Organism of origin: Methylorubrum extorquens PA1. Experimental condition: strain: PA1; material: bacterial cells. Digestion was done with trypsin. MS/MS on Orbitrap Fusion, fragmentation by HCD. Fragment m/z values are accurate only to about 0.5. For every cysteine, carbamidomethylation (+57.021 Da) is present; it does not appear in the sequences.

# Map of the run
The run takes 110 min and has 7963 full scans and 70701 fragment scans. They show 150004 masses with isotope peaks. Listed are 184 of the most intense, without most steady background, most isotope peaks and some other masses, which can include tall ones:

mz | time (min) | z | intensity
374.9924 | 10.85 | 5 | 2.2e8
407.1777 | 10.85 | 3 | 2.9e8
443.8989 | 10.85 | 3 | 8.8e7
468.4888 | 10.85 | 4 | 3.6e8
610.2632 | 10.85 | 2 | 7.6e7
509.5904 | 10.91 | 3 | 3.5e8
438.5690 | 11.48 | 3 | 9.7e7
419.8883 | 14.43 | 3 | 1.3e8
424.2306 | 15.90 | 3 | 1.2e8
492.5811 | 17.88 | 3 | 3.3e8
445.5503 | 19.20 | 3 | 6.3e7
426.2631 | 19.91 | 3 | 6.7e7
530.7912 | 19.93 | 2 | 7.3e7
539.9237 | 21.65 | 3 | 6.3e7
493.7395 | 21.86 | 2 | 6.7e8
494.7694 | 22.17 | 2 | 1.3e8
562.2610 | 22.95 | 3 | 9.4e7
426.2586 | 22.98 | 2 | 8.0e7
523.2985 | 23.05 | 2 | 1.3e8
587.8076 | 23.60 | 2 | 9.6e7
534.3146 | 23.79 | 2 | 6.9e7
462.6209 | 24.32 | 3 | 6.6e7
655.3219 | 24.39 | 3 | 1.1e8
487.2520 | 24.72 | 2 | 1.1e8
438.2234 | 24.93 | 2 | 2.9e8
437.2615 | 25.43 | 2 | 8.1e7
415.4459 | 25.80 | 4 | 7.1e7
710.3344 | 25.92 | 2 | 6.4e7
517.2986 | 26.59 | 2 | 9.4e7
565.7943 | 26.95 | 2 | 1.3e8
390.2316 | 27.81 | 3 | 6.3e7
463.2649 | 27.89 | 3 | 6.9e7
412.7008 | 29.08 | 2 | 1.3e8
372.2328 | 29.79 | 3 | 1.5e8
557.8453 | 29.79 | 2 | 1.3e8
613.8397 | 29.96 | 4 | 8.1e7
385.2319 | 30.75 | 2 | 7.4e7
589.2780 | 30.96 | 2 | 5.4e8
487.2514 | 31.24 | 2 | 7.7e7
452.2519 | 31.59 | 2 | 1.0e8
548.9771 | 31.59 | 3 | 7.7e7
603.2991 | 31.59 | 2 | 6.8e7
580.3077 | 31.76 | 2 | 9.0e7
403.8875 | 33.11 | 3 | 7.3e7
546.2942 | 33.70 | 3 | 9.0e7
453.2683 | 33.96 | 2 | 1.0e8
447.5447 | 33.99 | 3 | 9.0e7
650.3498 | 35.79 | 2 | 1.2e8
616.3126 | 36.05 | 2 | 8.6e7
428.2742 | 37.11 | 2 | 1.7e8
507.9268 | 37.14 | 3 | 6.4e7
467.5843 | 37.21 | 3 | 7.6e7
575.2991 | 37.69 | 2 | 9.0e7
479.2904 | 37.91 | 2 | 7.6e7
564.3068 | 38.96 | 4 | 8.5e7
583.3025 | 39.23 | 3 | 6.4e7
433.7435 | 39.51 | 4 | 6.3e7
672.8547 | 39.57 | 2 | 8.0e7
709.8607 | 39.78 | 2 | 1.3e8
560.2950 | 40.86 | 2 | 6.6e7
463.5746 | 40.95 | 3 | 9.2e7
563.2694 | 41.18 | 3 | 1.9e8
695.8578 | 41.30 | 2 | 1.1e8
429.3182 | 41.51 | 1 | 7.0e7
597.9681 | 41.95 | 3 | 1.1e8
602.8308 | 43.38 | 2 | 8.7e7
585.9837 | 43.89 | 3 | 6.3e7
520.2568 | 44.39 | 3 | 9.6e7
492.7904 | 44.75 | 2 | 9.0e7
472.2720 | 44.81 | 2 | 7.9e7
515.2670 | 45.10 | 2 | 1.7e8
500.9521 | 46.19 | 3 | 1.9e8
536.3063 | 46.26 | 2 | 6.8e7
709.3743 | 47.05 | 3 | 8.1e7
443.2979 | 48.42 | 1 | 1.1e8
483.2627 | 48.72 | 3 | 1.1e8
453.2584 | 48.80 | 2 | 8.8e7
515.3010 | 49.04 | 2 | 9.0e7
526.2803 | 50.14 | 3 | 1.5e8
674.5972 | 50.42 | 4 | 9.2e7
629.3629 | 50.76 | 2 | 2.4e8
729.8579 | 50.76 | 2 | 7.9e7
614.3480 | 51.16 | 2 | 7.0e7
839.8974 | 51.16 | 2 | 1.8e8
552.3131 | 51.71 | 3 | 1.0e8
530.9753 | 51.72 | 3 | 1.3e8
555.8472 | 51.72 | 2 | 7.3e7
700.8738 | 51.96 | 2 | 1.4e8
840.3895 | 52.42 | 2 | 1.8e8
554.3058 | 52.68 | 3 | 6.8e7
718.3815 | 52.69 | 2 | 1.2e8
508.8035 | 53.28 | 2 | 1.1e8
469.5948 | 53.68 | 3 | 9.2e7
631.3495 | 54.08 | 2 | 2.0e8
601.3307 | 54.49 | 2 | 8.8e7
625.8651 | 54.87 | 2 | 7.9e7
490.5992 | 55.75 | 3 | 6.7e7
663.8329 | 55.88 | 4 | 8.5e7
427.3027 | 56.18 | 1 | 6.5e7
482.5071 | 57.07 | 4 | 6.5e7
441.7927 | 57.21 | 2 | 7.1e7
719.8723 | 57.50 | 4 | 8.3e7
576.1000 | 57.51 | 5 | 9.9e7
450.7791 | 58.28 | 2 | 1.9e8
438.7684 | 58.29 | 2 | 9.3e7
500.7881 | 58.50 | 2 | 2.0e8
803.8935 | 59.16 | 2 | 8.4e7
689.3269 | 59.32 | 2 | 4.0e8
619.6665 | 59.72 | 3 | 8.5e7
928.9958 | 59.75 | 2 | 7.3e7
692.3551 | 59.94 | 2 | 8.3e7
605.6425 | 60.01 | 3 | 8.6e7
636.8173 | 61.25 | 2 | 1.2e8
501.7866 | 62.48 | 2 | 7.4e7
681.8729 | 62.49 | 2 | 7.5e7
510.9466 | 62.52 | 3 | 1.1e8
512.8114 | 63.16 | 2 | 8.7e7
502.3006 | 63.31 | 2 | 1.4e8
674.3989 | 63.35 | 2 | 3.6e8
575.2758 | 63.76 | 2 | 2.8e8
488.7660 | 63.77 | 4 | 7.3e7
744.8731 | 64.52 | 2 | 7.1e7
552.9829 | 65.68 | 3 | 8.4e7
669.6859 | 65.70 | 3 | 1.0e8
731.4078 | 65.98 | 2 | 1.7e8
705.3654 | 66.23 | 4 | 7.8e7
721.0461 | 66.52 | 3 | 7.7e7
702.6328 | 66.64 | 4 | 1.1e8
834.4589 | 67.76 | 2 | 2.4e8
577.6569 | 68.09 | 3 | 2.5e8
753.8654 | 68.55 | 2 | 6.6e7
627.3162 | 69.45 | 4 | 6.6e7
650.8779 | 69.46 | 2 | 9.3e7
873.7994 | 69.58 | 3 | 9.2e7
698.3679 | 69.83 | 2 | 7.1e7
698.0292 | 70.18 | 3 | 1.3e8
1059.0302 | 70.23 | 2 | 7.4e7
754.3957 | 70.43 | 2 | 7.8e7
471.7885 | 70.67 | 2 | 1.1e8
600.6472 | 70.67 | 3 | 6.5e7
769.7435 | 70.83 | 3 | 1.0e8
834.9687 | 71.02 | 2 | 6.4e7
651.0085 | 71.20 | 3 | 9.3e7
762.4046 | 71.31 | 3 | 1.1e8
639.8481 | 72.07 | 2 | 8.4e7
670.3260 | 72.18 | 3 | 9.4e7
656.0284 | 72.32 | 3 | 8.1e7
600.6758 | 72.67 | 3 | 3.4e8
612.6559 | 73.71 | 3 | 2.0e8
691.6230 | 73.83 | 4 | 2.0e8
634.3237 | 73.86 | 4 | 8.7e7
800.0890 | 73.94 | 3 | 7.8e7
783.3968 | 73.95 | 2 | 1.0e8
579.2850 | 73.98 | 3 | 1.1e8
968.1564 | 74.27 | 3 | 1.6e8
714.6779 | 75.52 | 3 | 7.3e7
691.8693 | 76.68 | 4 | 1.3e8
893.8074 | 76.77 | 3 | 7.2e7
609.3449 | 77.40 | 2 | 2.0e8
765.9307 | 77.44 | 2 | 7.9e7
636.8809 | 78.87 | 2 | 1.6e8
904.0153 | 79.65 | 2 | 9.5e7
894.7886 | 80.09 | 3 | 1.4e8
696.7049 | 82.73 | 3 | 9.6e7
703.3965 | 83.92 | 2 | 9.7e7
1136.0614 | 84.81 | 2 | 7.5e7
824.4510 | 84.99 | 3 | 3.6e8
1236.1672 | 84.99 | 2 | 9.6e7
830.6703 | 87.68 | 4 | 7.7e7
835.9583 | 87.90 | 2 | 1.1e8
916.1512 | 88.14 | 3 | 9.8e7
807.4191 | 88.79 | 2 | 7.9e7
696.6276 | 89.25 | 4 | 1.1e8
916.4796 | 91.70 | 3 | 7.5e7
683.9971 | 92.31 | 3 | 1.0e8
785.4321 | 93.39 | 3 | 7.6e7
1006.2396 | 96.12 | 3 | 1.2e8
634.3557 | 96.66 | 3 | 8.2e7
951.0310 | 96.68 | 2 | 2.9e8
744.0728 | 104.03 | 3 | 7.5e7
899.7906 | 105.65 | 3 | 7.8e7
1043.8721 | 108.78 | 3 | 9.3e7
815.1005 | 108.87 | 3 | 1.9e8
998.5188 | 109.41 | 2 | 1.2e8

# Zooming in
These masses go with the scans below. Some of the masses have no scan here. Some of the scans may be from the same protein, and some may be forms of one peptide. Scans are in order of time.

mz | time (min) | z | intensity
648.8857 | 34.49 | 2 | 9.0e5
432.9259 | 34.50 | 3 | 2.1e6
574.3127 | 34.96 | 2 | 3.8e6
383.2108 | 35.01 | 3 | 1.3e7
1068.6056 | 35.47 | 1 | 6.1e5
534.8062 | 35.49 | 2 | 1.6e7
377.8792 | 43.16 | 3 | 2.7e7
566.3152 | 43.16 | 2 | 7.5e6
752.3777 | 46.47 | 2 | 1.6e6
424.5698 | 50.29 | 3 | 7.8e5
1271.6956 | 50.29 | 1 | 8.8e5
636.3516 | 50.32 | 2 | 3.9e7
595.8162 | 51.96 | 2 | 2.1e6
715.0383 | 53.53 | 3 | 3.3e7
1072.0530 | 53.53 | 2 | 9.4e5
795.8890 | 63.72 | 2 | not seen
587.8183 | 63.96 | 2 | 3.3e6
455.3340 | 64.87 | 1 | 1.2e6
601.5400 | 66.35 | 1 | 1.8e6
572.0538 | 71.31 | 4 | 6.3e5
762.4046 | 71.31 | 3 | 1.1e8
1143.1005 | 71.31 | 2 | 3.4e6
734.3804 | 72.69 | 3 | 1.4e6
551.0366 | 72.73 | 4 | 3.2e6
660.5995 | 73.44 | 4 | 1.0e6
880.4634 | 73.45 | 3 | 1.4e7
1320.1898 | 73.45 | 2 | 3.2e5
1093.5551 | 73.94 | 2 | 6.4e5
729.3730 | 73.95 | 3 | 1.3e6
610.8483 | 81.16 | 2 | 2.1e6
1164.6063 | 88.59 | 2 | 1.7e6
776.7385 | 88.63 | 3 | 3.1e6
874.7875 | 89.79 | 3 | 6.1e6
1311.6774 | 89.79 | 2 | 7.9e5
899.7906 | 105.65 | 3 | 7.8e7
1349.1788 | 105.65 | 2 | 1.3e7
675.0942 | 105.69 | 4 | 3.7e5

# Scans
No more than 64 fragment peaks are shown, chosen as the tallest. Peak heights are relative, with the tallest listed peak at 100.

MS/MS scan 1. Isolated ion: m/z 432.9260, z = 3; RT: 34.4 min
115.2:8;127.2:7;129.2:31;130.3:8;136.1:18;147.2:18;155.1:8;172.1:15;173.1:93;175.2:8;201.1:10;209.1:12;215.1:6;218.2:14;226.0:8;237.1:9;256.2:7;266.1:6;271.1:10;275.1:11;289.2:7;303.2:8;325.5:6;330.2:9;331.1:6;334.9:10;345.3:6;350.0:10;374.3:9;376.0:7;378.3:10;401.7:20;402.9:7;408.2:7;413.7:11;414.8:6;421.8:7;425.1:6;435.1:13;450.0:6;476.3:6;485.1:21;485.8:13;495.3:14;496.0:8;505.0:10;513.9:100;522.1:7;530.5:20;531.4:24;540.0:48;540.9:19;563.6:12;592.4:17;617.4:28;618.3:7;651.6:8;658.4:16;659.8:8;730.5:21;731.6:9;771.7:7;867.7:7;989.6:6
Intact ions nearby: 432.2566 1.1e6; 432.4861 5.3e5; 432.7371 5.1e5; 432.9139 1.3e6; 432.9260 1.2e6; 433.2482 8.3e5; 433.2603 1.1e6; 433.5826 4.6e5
Interpretation: NGVGPTLKGVVGAK (confident, 99%)
Identified fragments:
129.2 y1-H2O
147.2 y1
155.1 b2-NH3
172.1 b2
201.1 y2-NH3
218.2 y2
271.1 b3
275.1 y3
330.2 y7++
374.3 y4
408.2 b5-NH3
476.3 y10-H2O++
505.0 y11-H2O++
513.9 y11++
530.5 y6
531.4 b12-H2O++
540.0 b12++
563.6 y12++
658.4 y7
771.7 y8

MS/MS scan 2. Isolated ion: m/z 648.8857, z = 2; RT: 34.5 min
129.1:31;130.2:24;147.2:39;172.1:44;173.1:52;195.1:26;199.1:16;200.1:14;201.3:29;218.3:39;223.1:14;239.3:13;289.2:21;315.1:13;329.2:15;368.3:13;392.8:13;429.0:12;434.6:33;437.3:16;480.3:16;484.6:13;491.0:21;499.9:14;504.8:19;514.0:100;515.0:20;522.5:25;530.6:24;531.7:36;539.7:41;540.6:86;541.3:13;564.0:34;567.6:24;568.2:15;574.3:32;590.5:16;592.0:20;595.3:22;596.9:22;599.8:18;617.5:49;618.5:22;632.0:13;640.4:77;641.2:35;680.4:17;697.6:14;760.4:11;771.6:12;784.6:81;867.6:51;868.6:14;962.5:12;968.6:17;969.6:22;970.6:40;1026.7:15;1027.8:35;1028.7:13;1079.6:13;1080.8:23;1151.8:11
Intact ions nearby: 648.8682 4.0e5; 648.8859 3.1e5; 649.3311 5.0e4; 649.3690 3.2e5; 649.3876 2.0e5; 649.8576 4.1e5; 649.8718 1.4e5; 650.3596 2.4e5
The same neutral mass as scan 1, at another charge and at about the same time. Shared peaks include that scan's b2, y1, y2, y6, y8 and y11++.
Interpretation: NGVGPTLKGVVGAK (confident, 98%)
Identified fragments:
129.1 y1-H2O
147.2 y1
172.1 b2
201.3 y2-NH3
218.3 y2
514.0 y11++
530.6 y6
540.6 b12++
592.0 y13++
640.4 precursor-H2O++
771.6 y8
969.6 y10
1026.7 y11
1079.6 b12

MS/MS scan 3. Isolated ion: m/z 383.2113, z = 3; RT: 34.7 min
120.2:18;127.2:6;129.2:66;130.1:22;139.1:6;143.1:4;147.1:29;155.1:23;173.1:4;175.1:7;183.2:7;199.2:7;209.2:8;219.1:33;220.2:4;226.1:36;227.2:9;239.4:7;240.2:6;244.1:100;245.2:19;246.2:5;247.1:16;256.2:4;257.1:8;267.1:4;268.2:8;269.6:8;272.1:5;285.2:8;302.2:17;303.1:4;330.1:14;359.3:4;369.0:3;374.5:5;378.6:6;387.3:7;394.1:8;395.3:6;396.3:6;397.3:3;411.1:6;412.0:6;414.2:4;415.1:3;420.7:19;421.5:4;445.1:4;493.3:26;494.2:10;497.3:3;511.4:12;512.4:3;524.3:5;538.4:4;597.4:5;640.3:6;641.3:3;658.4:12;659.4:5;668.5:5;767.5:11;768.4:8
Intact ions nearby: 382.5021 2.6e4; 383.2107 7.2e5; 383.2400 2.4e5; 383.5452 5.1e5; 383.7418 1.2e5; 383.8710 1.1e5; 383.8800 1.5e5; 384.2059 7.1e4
Interpretation: M[Oxidation]VFPGIKDPK (fairly confident, 95%)
Identified fragments:
129.2 y1-H2O
147.1 y1
219.1 a2
226.1 y2-H2O
244.1 y2
247.1 b2
394.1 b3

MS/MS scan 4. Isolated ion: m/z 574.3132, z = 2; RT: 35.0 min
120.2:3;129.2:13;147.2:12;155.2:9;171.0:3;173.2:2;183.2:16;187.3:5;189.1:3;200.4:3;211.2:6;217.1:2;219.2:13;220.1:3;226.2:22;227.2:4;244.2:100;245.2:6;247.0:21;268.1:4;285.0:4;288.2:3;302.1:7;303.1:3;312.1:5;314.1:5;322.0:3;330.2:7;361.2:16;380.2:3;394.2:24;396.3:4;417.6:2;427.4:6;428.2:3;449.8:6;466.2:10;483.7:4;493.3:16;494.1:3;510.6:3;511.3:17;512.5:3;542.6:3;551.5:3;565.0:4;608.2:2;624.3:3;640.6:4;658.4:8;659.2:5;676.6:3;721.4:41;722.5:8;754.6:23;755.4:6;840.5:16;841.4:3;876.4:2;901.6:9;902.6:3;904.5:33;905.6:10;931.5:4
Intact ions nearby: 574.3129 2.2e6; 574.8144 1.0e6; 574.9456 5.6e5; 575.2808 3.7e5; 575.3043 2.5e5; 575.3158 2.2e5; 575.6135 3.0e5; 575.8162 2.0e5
The same neutral mass as scan 3, in a different charge state and at about the same time. Shared peaks include scan 3's b2, b3, y1 and y2.
Interpretation: M[Oxidation]VFPGIKDPK (fairly confident, 90%)
Identified fragments:
129.2 y1-H2O
147.2 y1
219.2 a2
226.2 y2-H2O
244.2 y2
247.0 b2
394.2 b3
754.6 y7
755.4 y7 13C
901.6 y8
902.6 y8 13C
904.5 b8
905.6 b8 13C

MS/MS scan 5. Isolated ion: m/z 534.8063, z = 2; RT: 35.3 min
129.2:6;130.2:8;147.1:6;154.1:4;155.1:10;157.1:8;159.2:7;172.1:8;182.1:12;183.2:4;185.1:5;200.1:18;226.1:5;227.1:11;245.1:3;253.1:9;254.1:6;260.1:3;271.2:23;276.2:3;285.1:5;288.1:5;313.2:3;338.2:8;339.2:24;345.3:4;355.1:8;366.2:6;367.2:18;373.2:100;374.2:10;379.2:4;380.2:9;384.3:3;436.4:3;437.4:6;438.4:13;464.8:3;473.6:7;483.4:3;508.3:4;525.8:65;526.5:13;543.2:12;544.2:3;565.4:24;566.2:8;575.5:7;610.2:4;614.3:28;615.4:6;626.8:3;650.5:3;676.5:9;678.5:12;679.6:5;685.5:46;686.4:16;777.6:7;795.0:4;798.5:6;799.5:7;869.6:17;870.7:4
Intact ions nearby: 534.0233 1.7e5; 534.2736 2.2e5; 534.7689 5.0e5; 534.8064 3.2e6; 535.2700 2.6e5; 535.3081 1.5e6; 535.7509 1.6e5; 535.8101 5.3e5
Interpretation: QAAIAAGIPEK (confident, 99%)
Identified fragments:
129.2 y1-H2O
130.2 y1-NH3
147.1 y1
172.1 a2
182.1 b2-H2O
200.1 b2
253.1 b3-H2O
271.2 b3
276.2 y2
355.1 y3-H2O
366.2 b4-H2O
367.2 b4-NH3
373.2 y3
374.2 y3 13C
384.3 b4
437.4 b5-H2O
438.4 b5-NH3
508.3 b6-H2O
525.8 precursor-H2O++
543.2 y5
544.2 y5 13C
565.4 b7-H2O
614.3 y6
615.4 y6 13C
678.5 b8-H2O
679.6 b8-H2O 13C
685.5 y7
686.4 y7 13C
798.5 y8
869.6 y9
870.7 y9 13C

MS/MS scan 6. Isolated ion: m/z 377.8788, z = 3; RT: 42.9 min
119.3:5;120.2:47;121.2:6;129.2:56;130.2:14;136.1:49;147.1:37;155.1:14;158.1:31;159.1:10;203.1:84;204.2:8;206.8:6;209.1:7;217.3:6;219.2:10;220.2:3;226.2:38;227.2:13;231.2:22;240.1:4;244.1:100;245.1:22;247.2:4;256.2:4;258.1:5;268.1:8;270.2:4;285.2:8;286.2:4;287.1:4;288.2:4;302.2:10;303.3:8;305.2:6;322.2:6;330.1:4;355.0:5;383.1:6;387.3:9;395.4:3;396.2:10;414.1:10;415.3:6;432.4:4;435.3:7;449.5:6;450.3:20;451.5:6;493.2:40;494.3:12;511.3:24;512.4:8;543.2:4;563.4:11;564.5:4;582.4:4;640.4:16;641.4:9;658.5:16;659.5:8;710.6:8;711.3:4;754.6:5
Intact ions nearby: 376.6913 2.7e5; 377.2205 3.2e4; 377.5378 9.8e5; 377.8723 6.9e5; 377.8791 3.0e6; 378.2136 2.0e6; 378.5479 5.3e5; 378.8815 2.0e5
Compared with scan 4, the neutral mass is about 16.00 Da lighter. Shared peaks include that scan's y1, y2 and y7. Moved by the same mass: that scan's b2 to 231.2.
Interpretation: MVFPGIKDPK (leaning, 80%)
Identified fragments:
120.2 Imm-F
129.2 y1-H2O
147.1 y1
203.1 a2
226.2 y2-H2O
231.2 b2
244.1 y2
387.3 b7++
493.2 b9++
640.4 y6-NH3
641.4 y6-NH3 13C
754.6 y7

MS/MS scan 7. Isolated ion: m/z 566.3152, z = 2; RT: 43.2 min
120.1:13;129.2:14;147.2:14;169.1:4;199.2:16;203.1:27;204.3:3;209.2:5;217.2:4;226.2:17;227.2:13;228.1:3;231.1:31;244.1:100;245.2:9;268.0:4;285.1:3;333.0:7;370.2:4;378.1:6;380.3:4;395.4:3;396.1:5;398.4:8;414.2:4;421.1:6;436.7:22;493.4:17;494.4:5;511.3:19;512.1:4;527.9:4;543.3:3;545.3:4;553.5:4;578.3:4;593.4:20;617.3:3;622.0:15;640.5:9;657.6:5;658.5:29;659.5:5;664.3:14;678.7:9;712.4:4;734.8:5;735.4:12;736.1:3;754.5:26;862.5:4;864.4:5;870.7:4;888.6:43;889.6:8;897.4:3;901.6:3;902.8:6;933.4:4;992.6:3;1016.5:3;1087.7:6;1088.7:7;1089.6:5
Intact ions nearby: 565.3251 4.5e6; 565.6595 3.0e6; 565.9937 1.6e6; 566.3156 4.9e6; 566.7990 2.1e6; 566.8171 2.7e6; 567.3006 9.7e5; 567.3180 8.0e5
Against scan 4, the neutral mass is about 16.00 Da lighter. The peaks in common include scan 4's y1, y2, y7 and y8. Moved by the same mass: that scan's b2 to 231.1, b3 to 378.1, b8 to 888.6.
Interpretation: MVFPGIKDPK (confident, 99%)
Identified fragments:
120.1 Imm-F
129.2 y1-H2O
147.2 y1
203.1 a2
226.2 y2-H2O
231.1 b2
244.1 y2
378.1 b3
493.4 b9++
640.5 y6-NH3
657.6 y6
754.5 y7
888.6 b8
889.6 b8 13C
901.6 y8

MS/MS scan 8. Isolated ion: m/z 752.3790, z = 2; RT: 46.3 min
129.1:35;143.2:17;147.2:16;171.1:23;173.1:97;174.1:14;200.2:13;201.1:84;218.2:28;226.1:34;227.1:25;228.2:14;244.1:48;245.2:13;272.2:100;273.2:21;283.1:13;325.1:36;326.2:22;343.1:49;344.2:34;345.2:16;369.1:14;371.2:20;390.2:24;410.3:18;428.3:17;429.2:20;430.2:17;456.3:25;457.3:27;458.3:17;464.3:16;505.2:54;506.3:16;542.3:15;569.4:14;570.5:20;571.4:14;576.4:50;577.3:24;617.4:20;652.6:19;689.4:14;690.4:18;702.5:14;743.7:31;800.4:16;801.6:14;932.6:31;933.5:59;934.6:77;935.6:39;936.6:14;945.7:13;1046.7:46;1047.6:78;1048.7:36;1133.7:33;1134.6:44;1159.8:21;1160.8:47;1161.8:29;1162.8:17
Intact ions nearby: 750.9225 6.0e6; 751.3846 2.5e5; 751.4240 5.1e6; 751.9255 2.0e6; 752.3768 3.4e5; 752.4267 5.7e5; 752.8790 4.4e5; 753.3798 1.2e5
Interpretation: TVAVGMQQIAN[Deamidated]GDAK (confident, 98%)
Identified fragments:
129.1 y1-H2O
147.2 y1
173.1 a2
200.2 y2-H2O
201.1 b2
218.2 y2
244.1 a3
272.2 b3
371.2 b4
390.2 y4
410.3 b5-H2O
428.3 b5
505.2 y5
506.3 y5 13C
576.4 y6
577.3 y6 13C
652.6 y13++
689.4 y7
743.7 precursor-H2O++
800.4 y8-NH3
1133.7 y11

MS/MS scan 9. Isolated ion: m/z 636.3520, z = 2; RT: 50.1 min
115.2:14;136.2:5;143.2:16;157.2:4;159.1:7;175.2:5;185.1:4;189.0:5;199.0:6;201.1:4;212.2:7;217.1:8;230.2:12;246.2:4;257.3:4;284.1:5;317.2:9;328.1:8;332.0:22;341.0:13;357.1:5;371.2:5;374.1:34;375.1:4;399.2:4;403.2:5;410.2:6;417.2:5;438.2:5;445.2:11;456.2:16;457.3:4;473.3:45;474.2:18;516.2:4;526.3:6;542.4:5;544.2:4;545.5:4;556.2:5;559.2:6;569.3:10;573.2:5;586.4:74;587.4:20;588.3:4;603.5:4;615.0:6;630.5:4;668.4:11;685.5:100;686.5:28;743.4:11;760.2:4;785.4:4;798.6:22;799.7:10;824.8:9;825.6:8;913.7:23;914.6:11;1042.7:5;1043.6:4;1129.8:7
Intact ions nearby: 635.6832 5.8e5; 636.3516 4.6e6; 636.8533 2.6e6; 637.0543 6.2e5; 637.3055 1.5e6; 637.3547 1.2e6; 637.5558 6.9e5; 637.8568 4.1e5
Interpretation: AASEDIVIVGAAR (confident, 99%)
Identified fragments:
115.2 a2
143.2 b2
157.2 y1-H2O
175.2 y1
212.2 b3-H2O
230.2 b3
246.2 y2
317.2 y3
374.1 y4
375.1 y4 13C
456.2 b5-H2O
457.3 b5-H2O 13C
473.3 y5
569.3 b6-H2O
586.4 y6
668.4 b7-H2O or y7-NH3
685.5 y7
798.6 y8
799.7 y8 13C
913.7 y9
914.6 y9 13C
1042.7 y10
1129.8 y11

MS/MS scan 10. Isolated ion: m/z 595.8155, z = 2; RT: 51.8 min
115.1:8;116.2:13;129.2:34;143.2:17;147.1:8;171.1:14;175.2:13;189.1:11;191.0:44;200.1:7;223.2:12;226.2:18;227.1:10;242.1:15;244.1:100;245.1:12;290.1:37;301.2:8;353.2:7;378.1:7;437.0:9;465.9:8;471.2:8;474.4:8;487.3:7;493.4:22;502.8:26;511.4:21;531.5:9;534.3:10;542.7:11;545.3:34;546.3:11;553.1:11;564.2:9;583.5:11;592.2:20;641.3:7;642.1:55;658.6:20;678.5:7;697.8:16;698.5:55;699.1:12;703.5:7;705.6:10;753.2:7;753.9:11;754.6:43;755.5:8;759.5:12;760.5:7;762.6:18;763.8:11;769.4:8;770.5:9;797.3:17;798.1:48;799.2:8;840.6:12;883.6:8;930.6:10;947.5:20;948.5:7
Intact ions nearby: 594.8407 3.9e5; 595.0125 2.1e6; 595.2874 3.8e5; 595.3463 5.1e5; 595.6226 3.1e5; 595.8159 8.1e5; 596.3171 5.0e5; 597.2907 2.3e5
Compared with scan 3, this peptide measures about 43.00 Da heavier. The peaks in common include that scan's y1 and y2. Moved by the same mass: scan 3's b2 to 290.1, b3 to 437.0.
Interpretation: [Carbamyl]-M[Oxidation]VFPGIKDPK (fairly confident, 90%)
Identified fragments:
129.2 y1-H2O
147.1 y1
191.0 b1
226.2 y2-H2O
244.1 y2
290.1 b2
437.0 b3
487.3 y4
534.3 b4
754.6 y7
755.5 y7 13C
947.5 b8
948.5 b8 13C

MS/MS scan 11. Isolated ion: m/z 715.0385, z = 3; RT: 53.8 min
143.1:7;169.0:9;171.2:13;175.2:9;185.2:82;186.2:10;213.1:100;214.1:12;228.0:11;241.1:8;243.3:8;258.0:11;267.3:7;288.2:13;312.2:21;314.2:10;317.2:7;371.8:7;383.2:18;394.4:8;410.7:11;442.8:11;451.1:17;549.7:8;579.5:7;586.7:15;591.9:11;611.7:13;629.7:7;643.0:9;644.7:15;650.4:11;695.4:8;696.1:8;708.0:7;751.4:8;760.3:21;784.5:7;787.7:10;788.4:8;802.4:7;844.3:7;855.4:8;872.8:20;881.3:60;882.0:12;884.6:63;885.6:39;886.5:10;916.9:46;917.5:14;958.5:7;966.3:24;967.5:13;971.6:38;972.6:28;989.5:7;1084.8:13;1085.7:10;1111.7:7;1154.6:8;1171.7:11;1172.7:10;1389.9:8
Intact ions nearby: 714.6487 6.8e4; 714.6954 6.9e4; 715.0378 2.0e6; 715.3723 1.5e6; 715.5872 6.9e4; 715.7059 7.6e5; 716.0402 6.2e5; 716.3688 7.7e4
Interpretation: VIVAGGQESMSLSPHAQYLR (confident, 99%)
Identified fragments:
175.2 y1
185.2 a2
213.1 b2
288.2 y2
312.2 b3
383.2 b4
394.4 y6++
442.8 y7++
451.1 y3
549.7 y14+++
579.5 y4
586.7 b12++ or y10++
611.7 y17+++
643.0 y11-H2O++
650.4 y5
695.4 y12++
760.3 y13++
787.7 y6
881.3 y16++
884.6 y7
885.6 y7 13C
916.9 y17++
966.3 y18++
971.6 y8
972.6 y8 13C
1084.8 y9
1085.7 y9 13C
1154.6 b12-H2O or y10-NH3
1171.7 y10
1389.9 y12

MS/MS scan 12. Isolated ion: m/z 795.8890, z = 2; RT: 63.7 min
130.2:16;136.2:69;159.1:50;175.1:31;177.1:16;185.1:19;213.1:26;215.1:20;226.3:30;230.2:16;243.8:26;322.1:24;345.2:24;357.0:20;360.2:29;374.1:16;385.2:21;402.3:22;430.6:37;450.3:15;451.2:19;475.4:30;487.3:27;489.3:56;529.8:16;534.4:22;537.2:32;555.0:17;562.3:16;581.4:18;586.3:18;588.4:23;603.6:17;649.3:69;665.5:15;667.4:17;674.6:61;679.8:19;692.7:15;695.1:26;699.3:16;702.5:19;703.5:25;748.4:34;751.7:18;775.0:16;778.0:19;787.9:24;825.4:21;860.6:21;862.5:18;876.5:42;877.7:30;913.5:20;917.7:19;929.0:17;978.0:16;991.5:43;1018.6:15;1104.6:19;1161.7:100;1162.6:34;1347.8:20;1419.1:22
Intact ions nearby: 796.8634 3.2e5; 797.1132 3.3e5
Interpretation: ATAWGLN[Deamidated]QVCGSGLR (fairly confident, 90%) / ATAWGLNQ[Deamidated]VCGSGLR (doubtful, 5%)
Too few site-determining ions to place the modification firmly.
Identified fragments (top candidate):
159.1 Imm-W
175.1 y1
226.3 b3-H2O
345.2 y3
402.3 a4
487.3 b5
489.3 y5
581.4 y11++
649.3 y6
674.6 y12++
748.4 y7
825.4 b8-H2O
876.5 y8
991.5 y9
1104.6 y10
1161.7 y11
1162.6 y11 13C
1347.8 y12

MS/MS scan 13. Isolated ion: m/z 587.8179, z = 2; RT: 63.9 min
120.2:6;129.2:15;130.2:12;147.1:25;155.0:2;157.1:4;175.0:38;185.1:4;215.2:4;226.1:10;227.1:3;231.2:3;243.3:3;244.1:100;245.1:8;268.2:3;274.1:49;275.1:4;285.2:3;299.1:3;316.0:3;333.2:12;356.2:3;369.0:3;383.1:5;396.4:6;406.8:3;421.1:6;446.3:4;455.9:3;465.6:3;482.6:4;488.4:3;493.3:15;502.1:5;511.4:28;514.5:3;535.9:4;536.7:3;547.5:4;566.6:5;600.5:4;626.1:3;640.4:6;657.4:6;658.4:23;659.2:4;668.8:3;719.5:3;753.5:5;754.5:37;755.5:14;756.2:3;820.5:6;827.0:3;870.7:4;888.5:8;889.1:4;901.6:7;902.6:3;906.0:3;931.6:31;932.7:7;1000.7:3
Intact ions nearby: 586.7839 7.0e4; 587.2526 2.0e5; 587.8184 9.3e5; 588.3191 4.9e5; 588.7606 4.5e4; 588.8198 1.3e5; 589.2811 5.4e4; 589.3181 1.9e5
Against scan 10, this peptide measures about 16.00 Da lighter. Recurring here: that scan's y2 and y7. Shifted by that mass: scan 10's b1 to 175.0, b2 to 274.1, b3 to 421.1, b8 to 931.6.
Interpretation: [Carbamyl]-MVFPGIKDPK (fairly confident, 85%)
Identified fragments:
120.2 Imm-F
129.2 y1-H2O
147.1 y1 or a1
175.0 b1
226.1 y2-H2O
244.1 y2
274.1 b2
421.1 b3
640.4 y6-NH3
657.4 y6
754.5 y7
755.5 y7 13C
931.6 b8
932.7 b8 13C

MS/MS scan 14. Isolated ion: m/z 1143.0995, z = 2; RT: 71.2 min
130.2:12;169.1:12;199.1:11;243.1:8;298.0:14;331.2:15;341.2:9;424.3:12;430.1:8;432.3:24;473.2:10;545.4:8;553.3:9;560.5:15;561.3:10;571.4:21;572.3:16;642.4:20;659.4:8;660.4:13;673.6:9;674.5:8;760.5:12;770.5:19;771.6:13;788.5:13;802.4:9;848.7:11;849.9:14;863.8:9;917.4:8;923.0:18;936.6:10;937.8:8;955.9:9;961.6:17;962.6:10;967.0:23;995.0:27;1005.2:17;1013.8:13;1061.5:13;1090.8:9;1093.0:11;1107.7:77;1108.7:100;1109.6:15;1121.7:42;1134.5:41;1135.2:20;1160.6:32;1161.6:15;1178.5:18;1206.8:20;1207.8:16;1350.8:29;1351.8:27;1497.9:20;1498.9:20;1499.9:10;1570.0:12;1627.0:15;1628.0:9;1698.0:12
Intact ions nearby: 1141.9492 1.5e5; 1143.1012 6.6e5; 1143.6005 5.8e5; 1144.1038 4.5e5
Interpretation: TPVGSFAGAFGSVPAHELGATAIK (confident, 99%)
Identified fragments:
130.2 y1-NH3
199.1 b2
331.2 y3
424.3 b5-H2O
432.3 y4
560.5 y6
571.4 b6-H2O
642.4 b7-H2O
660.4 b7
673.6 y7
760.5 a9
770.5 b9-H2O
788.5 b9
802.4 y8
1013.8 b22++
1061.5 b12-H2O
1107.7 y11
1134.5 precursor-H2O++
1160.6 b13-H2O
1161.6 b13-H2O 13C
1178.5 b13
1206.8 y12
1207.8 y12 13C
1350.8 y14
1351.8 y14 13C
1497.9 y15
1498.9 y15 13C

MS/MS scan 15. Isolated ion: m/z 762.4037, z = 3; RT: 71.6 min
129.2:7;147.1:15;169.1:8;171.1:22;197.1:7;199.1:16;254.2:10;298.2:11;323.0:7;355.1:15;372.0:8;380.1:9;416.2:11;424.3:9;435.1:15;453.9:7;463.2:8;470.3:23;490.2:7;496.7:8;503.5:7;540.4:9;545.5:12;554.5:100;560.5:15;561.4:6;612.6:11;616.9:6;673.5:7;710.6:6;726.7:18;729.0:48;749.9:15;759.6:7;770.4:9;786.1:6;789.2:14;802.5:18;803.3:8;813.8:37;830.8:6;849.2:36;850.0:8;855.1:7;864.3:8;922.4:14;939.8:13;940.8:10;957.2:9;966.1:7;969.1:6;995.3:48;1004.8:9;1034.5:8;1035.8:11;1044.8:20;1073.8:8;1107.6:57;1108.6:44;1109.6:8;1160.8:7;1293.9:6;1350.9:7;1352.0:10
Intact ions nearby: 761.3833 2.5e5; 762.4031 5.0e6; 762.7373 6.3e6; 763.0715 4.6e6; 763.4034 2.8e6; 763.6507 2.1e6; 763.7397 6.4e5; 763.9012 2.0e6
Same neutral mass as scan 14, at another charge and at about the same time. Shared peaks include that scan's b2, y7, y8, y11 and y14.
Interpretation: TPVGSFAGAFGSVPAHELGATAIK (confident, 99%)
Identified fragments:
129.2 y1-H2O
147.1 y1
171.1 a2
199.1 b2
298.2 b3
355.1 b4
424.3 b5-H2O
470.3 y9++
503.5 y5
540.4 b12++
554.5 y11++
560.5 y6 or y18-H2O+++
673.5 y7
729.0 y23+++
770.4 b9-H2O
802.5 y8
813.8 y17++
849.2 y18++
922.4 y19++ or y9-NH3
939.8 y9
957.2 y20-H2O++
966.1 y20++
969.1 b21-H2O++
1107.6 y11
1108.6 y11 13C
1293.9 y13
1350.9 y14

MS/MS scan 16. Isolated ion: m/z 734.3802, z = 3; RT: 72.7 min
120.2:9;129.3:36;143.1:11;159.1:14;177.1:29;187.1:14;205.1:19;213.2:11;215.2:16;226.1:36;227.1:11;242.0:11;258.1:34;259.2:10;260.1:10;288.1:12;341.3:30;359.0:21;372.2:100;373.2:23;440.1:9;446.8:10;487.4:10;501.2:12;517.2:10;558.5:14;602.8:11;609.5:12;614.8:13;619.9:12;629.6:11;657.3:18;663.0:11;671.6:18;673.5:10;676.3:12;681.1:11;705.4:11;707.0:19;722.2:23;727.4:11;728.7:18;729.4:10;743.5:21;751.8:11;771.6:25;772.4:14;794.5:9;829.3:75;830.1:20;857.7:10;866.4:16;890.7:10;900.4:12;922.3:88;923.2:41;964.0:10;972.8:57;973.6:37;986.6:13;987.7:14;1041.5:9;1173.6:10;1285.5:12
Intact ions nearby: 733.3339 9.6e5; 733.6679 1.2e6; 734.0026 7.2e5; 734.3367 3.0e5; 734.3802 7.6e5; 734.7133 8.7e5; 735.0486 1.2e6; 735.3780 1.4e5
Interpretation: SGLTWDEANLKEWLADPKK (confident, 99%)
Identified fragments:
159.1 Imm-W
258.1 b3
359.0 b4
372.2 y3
373.2 y3 13C
487.4 y4
517.2 a5
671.6 y11++ or y6
707.0 y12++
728.7 precursor-H2O+++
771.6 y13++
829.3 y14++
857.7 y7 or b15++
922.3 y15++
972.8 y16++
986.6 y8

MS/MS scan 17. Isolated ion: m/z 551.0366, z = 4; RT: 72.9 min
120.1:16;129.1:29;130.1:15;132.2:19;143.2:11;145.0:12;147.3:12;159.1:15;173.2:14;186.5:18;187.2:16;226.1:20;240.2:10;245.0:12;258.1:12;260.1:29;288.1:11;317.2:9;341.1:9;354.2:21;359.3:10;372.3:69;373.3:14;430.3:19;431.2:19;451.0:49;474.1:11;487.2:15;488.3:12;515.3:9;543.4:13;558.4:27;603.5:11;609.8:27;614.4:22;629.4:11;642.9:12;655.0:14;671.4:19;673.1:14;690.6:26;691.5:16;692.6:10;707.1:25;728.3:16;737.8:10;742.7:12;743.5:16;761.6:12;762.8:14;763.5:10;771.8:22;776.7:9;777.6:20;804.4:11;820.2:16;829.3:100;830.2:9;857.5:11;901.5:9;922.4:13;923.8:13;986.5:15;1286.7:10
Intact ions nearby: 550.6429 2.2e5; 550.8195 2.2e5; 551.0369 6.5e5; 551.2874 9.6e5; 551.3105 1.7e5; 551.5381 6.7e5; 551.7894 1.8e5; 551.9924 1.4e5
Same neutral mass as scan 16, in a different charge state and at about the same time. Recurring here: that scan's b4, y3, y4, y8, y12++, y13++, y14++ and y15++.
Interpretation: SGLTWDEANLKEWLADPKK (confident, 99%)
Identified fragments:
129.1 y1-H2O
145.0 b2
147.3 y1
159.1 Imm-W
240.2 b3-H2O
258.1 b3
341.1 b4-H2O
354.2 y3-H2O
359.3 b4
372.3 y3
373.3 y3 13C
487.2 y4
558.4 y5
614.4 y10++
671.4 y6 or y11++
673.1 b12++
707.1 y12++
771.8 y13++
829.3 y14++
857.5 y7
922.4 y15++
986.5 y8

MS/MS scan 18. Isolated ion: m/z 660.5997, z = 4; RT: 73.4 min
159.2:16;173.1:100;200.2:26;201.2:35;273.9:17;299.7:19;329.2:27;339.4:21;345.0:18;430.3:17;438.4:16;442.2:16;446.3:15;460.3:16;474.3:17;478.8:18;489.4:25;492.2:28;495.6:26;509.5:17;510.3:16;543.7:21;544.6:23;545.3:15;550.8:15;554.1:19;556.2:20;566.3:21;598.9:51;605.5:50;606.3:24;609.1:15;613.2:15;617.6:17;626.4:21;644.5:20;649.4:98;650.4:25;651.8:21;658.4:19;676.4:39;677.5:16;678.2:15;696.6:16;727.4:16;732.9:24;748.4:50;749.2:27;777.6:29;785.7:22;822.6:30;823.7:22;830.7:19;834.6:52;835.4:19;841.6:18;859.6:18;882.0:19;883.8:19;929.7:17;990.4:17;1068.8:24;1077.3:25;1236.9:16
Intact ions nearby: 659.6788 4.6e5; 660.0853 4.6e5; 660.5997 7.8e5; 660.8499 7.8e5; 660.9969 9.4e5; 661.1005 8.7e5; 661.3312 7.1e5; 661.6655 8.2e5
Relative to scan 12, the neutral mass is about 1048.61 Da heavier. Recurring here: scan 12's y5, y6 and y7.
Interpretation: QAAIAAGIPEKATAWGLNQVCGSGLR (fairly confident, 90%)
Identified fragments:
159.2 Imm-W
173.1 y3++
200.2 b2
489.4 y5
566.3 b7-NH3
649.4 y6
650.4 y6 13C
696.6 b8
748.4 y7
749.2 y7 13C
859.6 y16++
990.4 y9

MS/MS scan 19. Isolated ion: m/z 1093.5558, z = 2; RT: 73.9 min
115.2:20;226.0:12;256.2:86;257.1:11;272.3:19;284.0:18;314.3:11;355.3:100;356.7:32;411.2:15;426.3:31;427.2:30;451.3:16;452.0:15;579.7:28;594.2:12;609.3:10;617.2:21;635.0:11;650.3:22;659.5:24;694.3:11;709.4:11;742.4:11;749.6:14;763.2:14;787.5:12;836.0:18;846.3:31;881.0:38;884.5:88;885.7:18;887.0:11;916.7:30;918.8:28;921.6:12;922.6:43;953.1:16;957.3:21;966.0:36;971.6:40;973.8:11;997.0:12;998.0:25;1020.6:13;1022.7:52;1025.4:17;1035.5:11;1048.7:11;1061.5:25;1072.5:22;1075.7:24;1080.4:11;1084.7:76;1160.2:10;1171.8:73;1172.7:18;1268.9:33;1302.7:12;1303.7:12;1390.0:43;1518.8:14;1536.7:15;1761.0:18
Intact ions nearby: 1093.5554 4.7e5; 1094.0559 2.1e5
Relative to scan 11, this peptide measures about 43.00 Da heavier. Recurring here: that scan's y3, y6, y8, y10, y16++, y17++ and y18++. Moved by the same mass: scan 11's b2 to 256.2, b3 to 355.3, b4 to 426.3.
Interpretation: [Carbamyl]-VIVAGGQESMSLSPHAQYLR (fairly confident, 85%)
Identified fragments:
115.2 a1
256.2 b2
355.3 b3
426.3 b4
451.3 y3
650.3 y5 or b7-H2O
787.5 y6
881.0 y16++
884.5 y7 or b9
916.7 y17++
957.3 y18-H2O++
966.0 y18++
971.6 y8
1022.7 y19++
1171.8 y10
1172.7 y10 13C
1302.7 y11 or b13
1518.8 y13
1536.7 b15
1761.0 y16

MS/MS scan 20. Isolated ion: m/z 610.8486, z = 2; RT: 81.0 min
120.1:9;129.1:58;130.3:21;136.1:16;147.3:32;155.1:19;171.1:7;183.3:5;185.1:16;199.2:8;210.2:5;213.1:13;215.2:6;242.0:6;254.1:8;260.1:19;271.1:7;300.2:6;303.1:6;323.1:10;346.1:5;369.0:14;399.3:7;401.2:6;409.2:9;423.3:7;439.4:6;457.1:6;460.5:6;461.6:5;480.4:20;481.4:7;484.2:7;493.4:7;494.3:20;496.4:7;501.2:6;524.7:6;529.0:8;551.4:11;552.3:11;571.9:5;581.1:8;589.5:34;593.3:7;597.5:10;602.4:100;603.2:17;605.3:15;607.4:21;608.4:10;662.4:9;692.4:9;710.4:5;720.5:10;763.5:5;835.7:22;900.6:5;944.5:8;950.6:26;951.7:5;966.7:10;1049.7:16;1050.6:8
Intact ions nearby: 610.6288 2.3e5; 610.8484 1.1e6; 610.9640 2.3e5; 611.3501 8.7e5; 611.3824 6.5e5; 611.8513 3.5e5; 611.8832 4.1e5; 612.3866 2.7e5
Interpretation: [Carbamyl]-KVDDIIAYLK (fairly confident, 85%)
Identified fragments:
129.1 y1-H2O
136.1 Imm-Y
147.3 y1
254.1 b2-NH3
260.1 y2
271.1 b2
423.3 y3
484.2 b4-NH3
494.3 y4
501.2 b4
597.5 b5-NH3
607.4 y5
608.4 y5 13C
710.4 b6-NH3
720.5 y6
835.7 y7
944.5 b8-NH3
950.6 y8
951.7 y8 13C
1049.7 y9
1050.6 y9 13C

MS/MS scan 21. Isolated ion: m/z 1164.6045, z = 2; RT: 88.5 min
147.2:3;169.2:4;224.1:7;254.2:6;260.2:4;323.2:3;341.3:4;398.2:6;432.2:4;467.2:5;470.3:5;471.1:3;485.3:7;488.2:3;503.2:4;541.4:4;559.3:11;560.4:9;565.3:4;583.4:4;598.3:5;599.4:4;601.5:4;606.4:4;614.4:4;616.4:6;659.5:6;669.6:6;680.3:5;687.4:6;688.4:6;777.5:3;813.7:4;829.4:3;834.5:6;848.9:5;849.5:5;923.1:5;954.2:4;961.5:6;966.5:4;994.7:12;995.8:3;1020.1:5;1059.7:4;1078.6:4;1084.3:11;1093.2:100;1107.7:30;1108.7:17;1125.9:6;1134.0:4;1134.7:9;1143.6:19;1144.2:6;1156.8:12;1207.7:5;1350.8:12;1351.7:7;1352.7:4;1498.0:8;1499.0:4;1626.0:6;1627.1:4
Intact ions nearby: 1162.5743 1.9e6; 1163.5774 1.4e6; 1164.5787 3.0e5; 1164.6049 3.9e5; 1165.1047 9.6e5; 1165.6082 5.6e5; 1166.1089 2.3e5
Compared with scan 15, this peptide measures about 43.01 Da heavier. Recurring here: that scan's y1, y11 and y14. Shifted by that mass: that scan's b3 to 341.3, b4 to 398.2.
Interpretation: [Carbamyl]-TPVGSFAGAFGSVPAHELGATAIK (fairly confident, 90%)
Identified fragments:
147.2 y1
224.1 b2-H2O
260.2 y2
323.2 b3-H2O
341.3 b3
398.2 b4
485.3 b5
560.4 y6
614.4 b6-H2O
961.5 b10-NH3
994.7 y21++
1107.7 y11
1108.7 y11 13C
1350.8 y14
1351.7 y14 13C
1498.0 y15
1499.0 y15 13C
1626.0 y17
1627.1 y17 13C

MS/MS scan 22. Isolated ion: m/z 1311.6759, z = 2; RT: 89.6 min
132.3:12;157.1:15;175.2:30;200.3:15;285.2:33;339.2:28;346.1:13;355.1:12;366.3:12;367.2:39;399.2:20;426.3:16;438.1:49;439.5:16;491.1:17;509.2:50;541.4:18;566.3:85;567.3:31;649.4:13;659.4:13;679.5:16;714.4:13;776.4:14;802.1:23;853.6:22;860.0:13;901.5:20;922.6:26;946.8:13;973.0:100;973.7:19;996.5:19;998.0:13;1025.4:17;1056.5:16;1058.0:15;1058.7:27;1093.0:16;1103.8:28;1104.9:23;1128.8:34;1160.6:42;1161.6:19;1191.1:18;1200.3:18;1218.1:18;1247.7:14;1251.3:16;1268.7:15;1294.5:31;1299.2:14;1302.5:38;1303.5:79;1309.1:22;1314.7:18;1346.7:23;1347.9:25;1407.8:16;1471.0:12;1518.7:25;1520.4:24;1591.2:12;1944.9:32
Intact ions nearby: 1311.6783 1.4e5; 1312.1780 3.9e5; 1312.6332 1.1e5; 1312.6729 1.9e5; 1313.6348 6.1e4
Interpretation: [Gln->pyro-Glu]-QAAIAAGIPEKATAWGLNQVCGSGLR (fairly confident, 90%)
Identified fragments:
157.1 y1-H2O
175.2 y1
339.2 a4
367.2 b4
438.1 b5
491.1 b6-H2O
509.2 b6
566.3 b7
567.3 b7 13C
649.4 y6
679.5 b8
776.4 b9
973.0 y18++
1093.0 y21++
1128.8 y22++
1160.6 y11
1161.6 y11 13C
1302.5 precursor-H2O++
1303.5 precursor-NH3++
1346.7 y12
1518.7 y14

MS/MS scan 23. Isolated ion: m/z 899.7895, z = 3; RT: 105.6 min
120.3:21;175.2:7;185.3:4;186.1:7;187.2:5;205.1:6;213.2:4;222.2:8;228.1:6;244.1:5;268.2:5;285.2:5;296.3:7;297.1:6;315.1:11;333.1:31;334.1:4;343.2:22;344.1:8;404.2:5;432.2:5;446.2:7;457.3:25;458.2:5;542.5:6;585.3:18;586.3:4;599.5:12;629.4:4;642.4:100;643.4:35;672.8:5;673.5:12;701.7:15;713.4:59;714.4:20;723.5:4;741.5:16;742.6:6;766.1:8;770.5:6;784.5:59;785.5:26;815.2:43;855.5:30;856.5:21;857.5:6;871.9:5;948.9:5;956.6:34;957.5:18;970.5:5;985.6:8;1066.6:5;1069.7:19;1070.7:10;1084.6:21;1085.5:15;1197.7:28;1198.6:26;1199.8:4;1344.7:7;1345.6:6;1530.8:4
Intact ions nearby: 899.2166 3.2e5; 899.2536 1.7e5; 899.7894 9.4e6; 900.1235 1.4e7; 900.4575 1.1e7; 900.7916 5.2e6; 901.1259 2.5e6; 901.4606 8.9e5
Interpretation: AGVSPDDVDEVIFGQVLTAAAGQNPAR (confident, 99%)
Identified fragments:
120.3 Imm-F
175.2 y1
315.1 b4
343.2 y3
457.3 y4
458.2 y4 13C
585.3 y5
586.3 y5 13C
599.5 b12++
642.4 y6
643.4 y6 13C
701.7 b14++
713.4 y7
714.4 y7 13C
723.5 b8-H2O
741.5 b8
742.6 b8 13C
784.5 y8
785.5 y8 13C
815.2 b16++
855.5 y9
956.6 y10
985.6 b10
1066.6 b11-H2O
1069.7 y11
1070.7 y11 13C
1084.6 b11
1085.5 b11 13C
1197.7 b12
1198.6 b12 13C
1344.7 b13
1345.6 b13 13C

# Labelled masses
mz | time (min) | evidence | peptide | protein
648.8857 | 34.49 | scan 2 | NGVGPTLKGVVGAK | cycA
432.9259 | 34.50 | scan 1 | NGVGPTLKGVVGAK | cycA
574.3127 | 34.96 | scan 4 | M[Oxidation]VFPGIKDPK | cycA
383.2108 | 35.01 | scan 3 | M[Oxidation]VFPGIKDPK | cycA
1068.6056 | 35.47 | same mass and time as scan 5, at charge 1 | QAAIAAGIPEK | Beta-ketothiolase (A0AAX3WAP5)
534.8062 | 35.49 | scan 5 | QAAIAAGIPEK | Beta-ketothiolase (A0AAX3WAP5)
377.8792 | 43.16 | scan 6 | MVFPGIKDPK (uncertain) | cycA, if the peptide is right
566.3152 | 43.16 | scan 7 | MVFPGIKDPK | cycA
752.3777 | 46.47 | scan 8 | TVAVGMQQIAN[Deamidated]GDAK | Beta-ketothiolase (A0AAX3WAP5)
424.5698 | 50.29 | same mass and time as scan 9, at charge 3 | AASEDIVIVGAAR | Beta-ketothiolase (A0AAX3WAP5)
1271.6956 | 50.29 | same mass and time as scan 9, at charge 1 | AASEDIVIVGAAR | Beta-ketothiolase (A0AAX3WAP5)
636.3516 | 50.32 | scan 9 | AASEDIVIVGAAR | Beta-ketothiolase (A0AAX3WAP5)
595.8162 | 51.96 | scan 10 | [Carbamyl]-M[Oxidation]VFPGIKDPK | cycA
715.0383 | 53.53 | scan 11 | VIVAGGQESMSLSPHAQYLR | Beta-ketothiolase (A0AAX3WAP5)
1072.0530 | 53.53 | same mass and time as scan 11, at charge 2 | VIVAGGQESMSLSPHAQYLR | Beta-ketothiolase (A0AAX3WAP5)
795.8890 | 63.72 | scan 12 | ATAWGLN[Deamidated]QVCGSGLR (site uncertain) | Beta-ketothiolase (A0AAX3WAP5)
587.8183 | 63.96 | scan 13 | [Carbamyl]-MVFPGIKDPK | cycA
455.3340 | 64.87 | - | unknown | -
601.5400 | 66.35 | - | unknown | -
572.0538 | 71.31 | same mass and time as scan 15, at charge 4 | TPVGSFAGAFGSVPAHELGATAIK | Beta-ketothiolase (A0AAX3WAP5)
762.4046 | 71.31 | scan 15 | TPVGSFAGAFGSVPAHELGATAIK | Beta-ketothiolase (A0AAX3WAP5)
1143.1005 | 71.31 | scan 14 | TPVGSFAGAFGSVPAHELGATAIK | Beta-ketothiolase (A0AAX3WAP5)
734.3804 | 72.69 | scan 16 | SGLTWDEANLKEWLADPKK | cycA
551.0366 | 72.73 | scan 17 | SGLTWDEANLKEWLADPKK | cycA
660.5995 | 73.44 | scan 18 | QAAIAAGIPEKATAWGLNQVCGSGLR | Beta-ketothiolase (A0AAX3WAP5)
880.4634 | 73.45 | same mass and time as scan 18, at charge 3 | QAAIAAGIPEKATAWGLNQVCGSGLR | Beta-ketothiolase (A0AAX3WAP5)
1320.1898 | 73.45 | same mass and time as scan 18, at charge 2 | QAAIAAGIPEKATAWGLNQVCGSGLR | Beta-ketothiolase (A0AAX3WAP5)
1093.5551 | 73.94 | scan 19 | [Carbamyl]-VIVAGGQESMSLSPHAQYLR | Beta-ketothiolase (A0AAX3WAP5)
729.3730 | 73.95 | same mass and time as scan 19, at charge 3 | [Carbamyl]-VIVAGGQESMSLSPHAQYLR | Beta-ketothiolase (A0AAX3WAP5)
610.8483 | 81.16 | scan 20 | [Carbamyl]-KVDDIIAYLK | cycA
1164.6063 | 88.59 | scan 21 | [Carbamyl]-TPVGSFAGAFGSVPAHELGATAIK | Beta-ketothiolase (A0AAX3WAP5)
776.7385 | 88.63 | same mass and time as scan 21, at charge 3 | [Carbamyl]-TPVGSFAGAFGSVPAHELGATAIK | Beta-ketothiolase (A0AAX3WAP5)
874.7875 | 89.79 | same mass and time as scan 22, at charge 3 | [Gln->pyro-Glu]-QAAIAAGIPEKATAWGLNQVCGSGLR | Beta-ketothiolase (A0AAX3WAP5)
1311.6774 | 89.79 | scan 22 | [Gln->pyro-Glu]-QAAIAAGIPEKATAWGLNQVCGSGLR | Beta-ketothiolase (A0AAX3WAP5)
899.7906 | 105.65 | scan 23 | AGVSPDDVDEVIFGQVLTAAAGQNPAR | Beta-ketothiolase (A0AAX3WAP5)
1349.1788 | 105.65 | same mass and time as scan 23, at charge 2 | AGVSPDDVDEVIFGQVLTAAAGQNPAR | Beta-ketothiolase (A0AAX3WAP5)
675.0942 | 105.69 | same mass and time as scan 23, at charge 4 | AGVSPDDVDEVIFGQVLTAAAGQNPAR | Beta-ketothiolase (A0AAX3WAP5)

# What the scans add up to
- Scans 1, 2, 3, 4, 7, 10, 13, 16, 17 and 20: 4 peptides of C-type cytochrome (cycA, A0A1S1P5L5, Methylorubrum extorquens). These scans cover residues 43-56, 73-91 and 98-117 of its 120 residues. Scan 6 may belong here too.
- Scans 5, 8, 9, 11, 12, 14, 15, 18, 19, 21, 22 and 23: 8 peptides of Beta-ketothiolase (KEC54_19050, A0AAX3WAP5, Methylorubrum extorquens). These scans cover residues 2-38 and 44-131 of its 394 residues.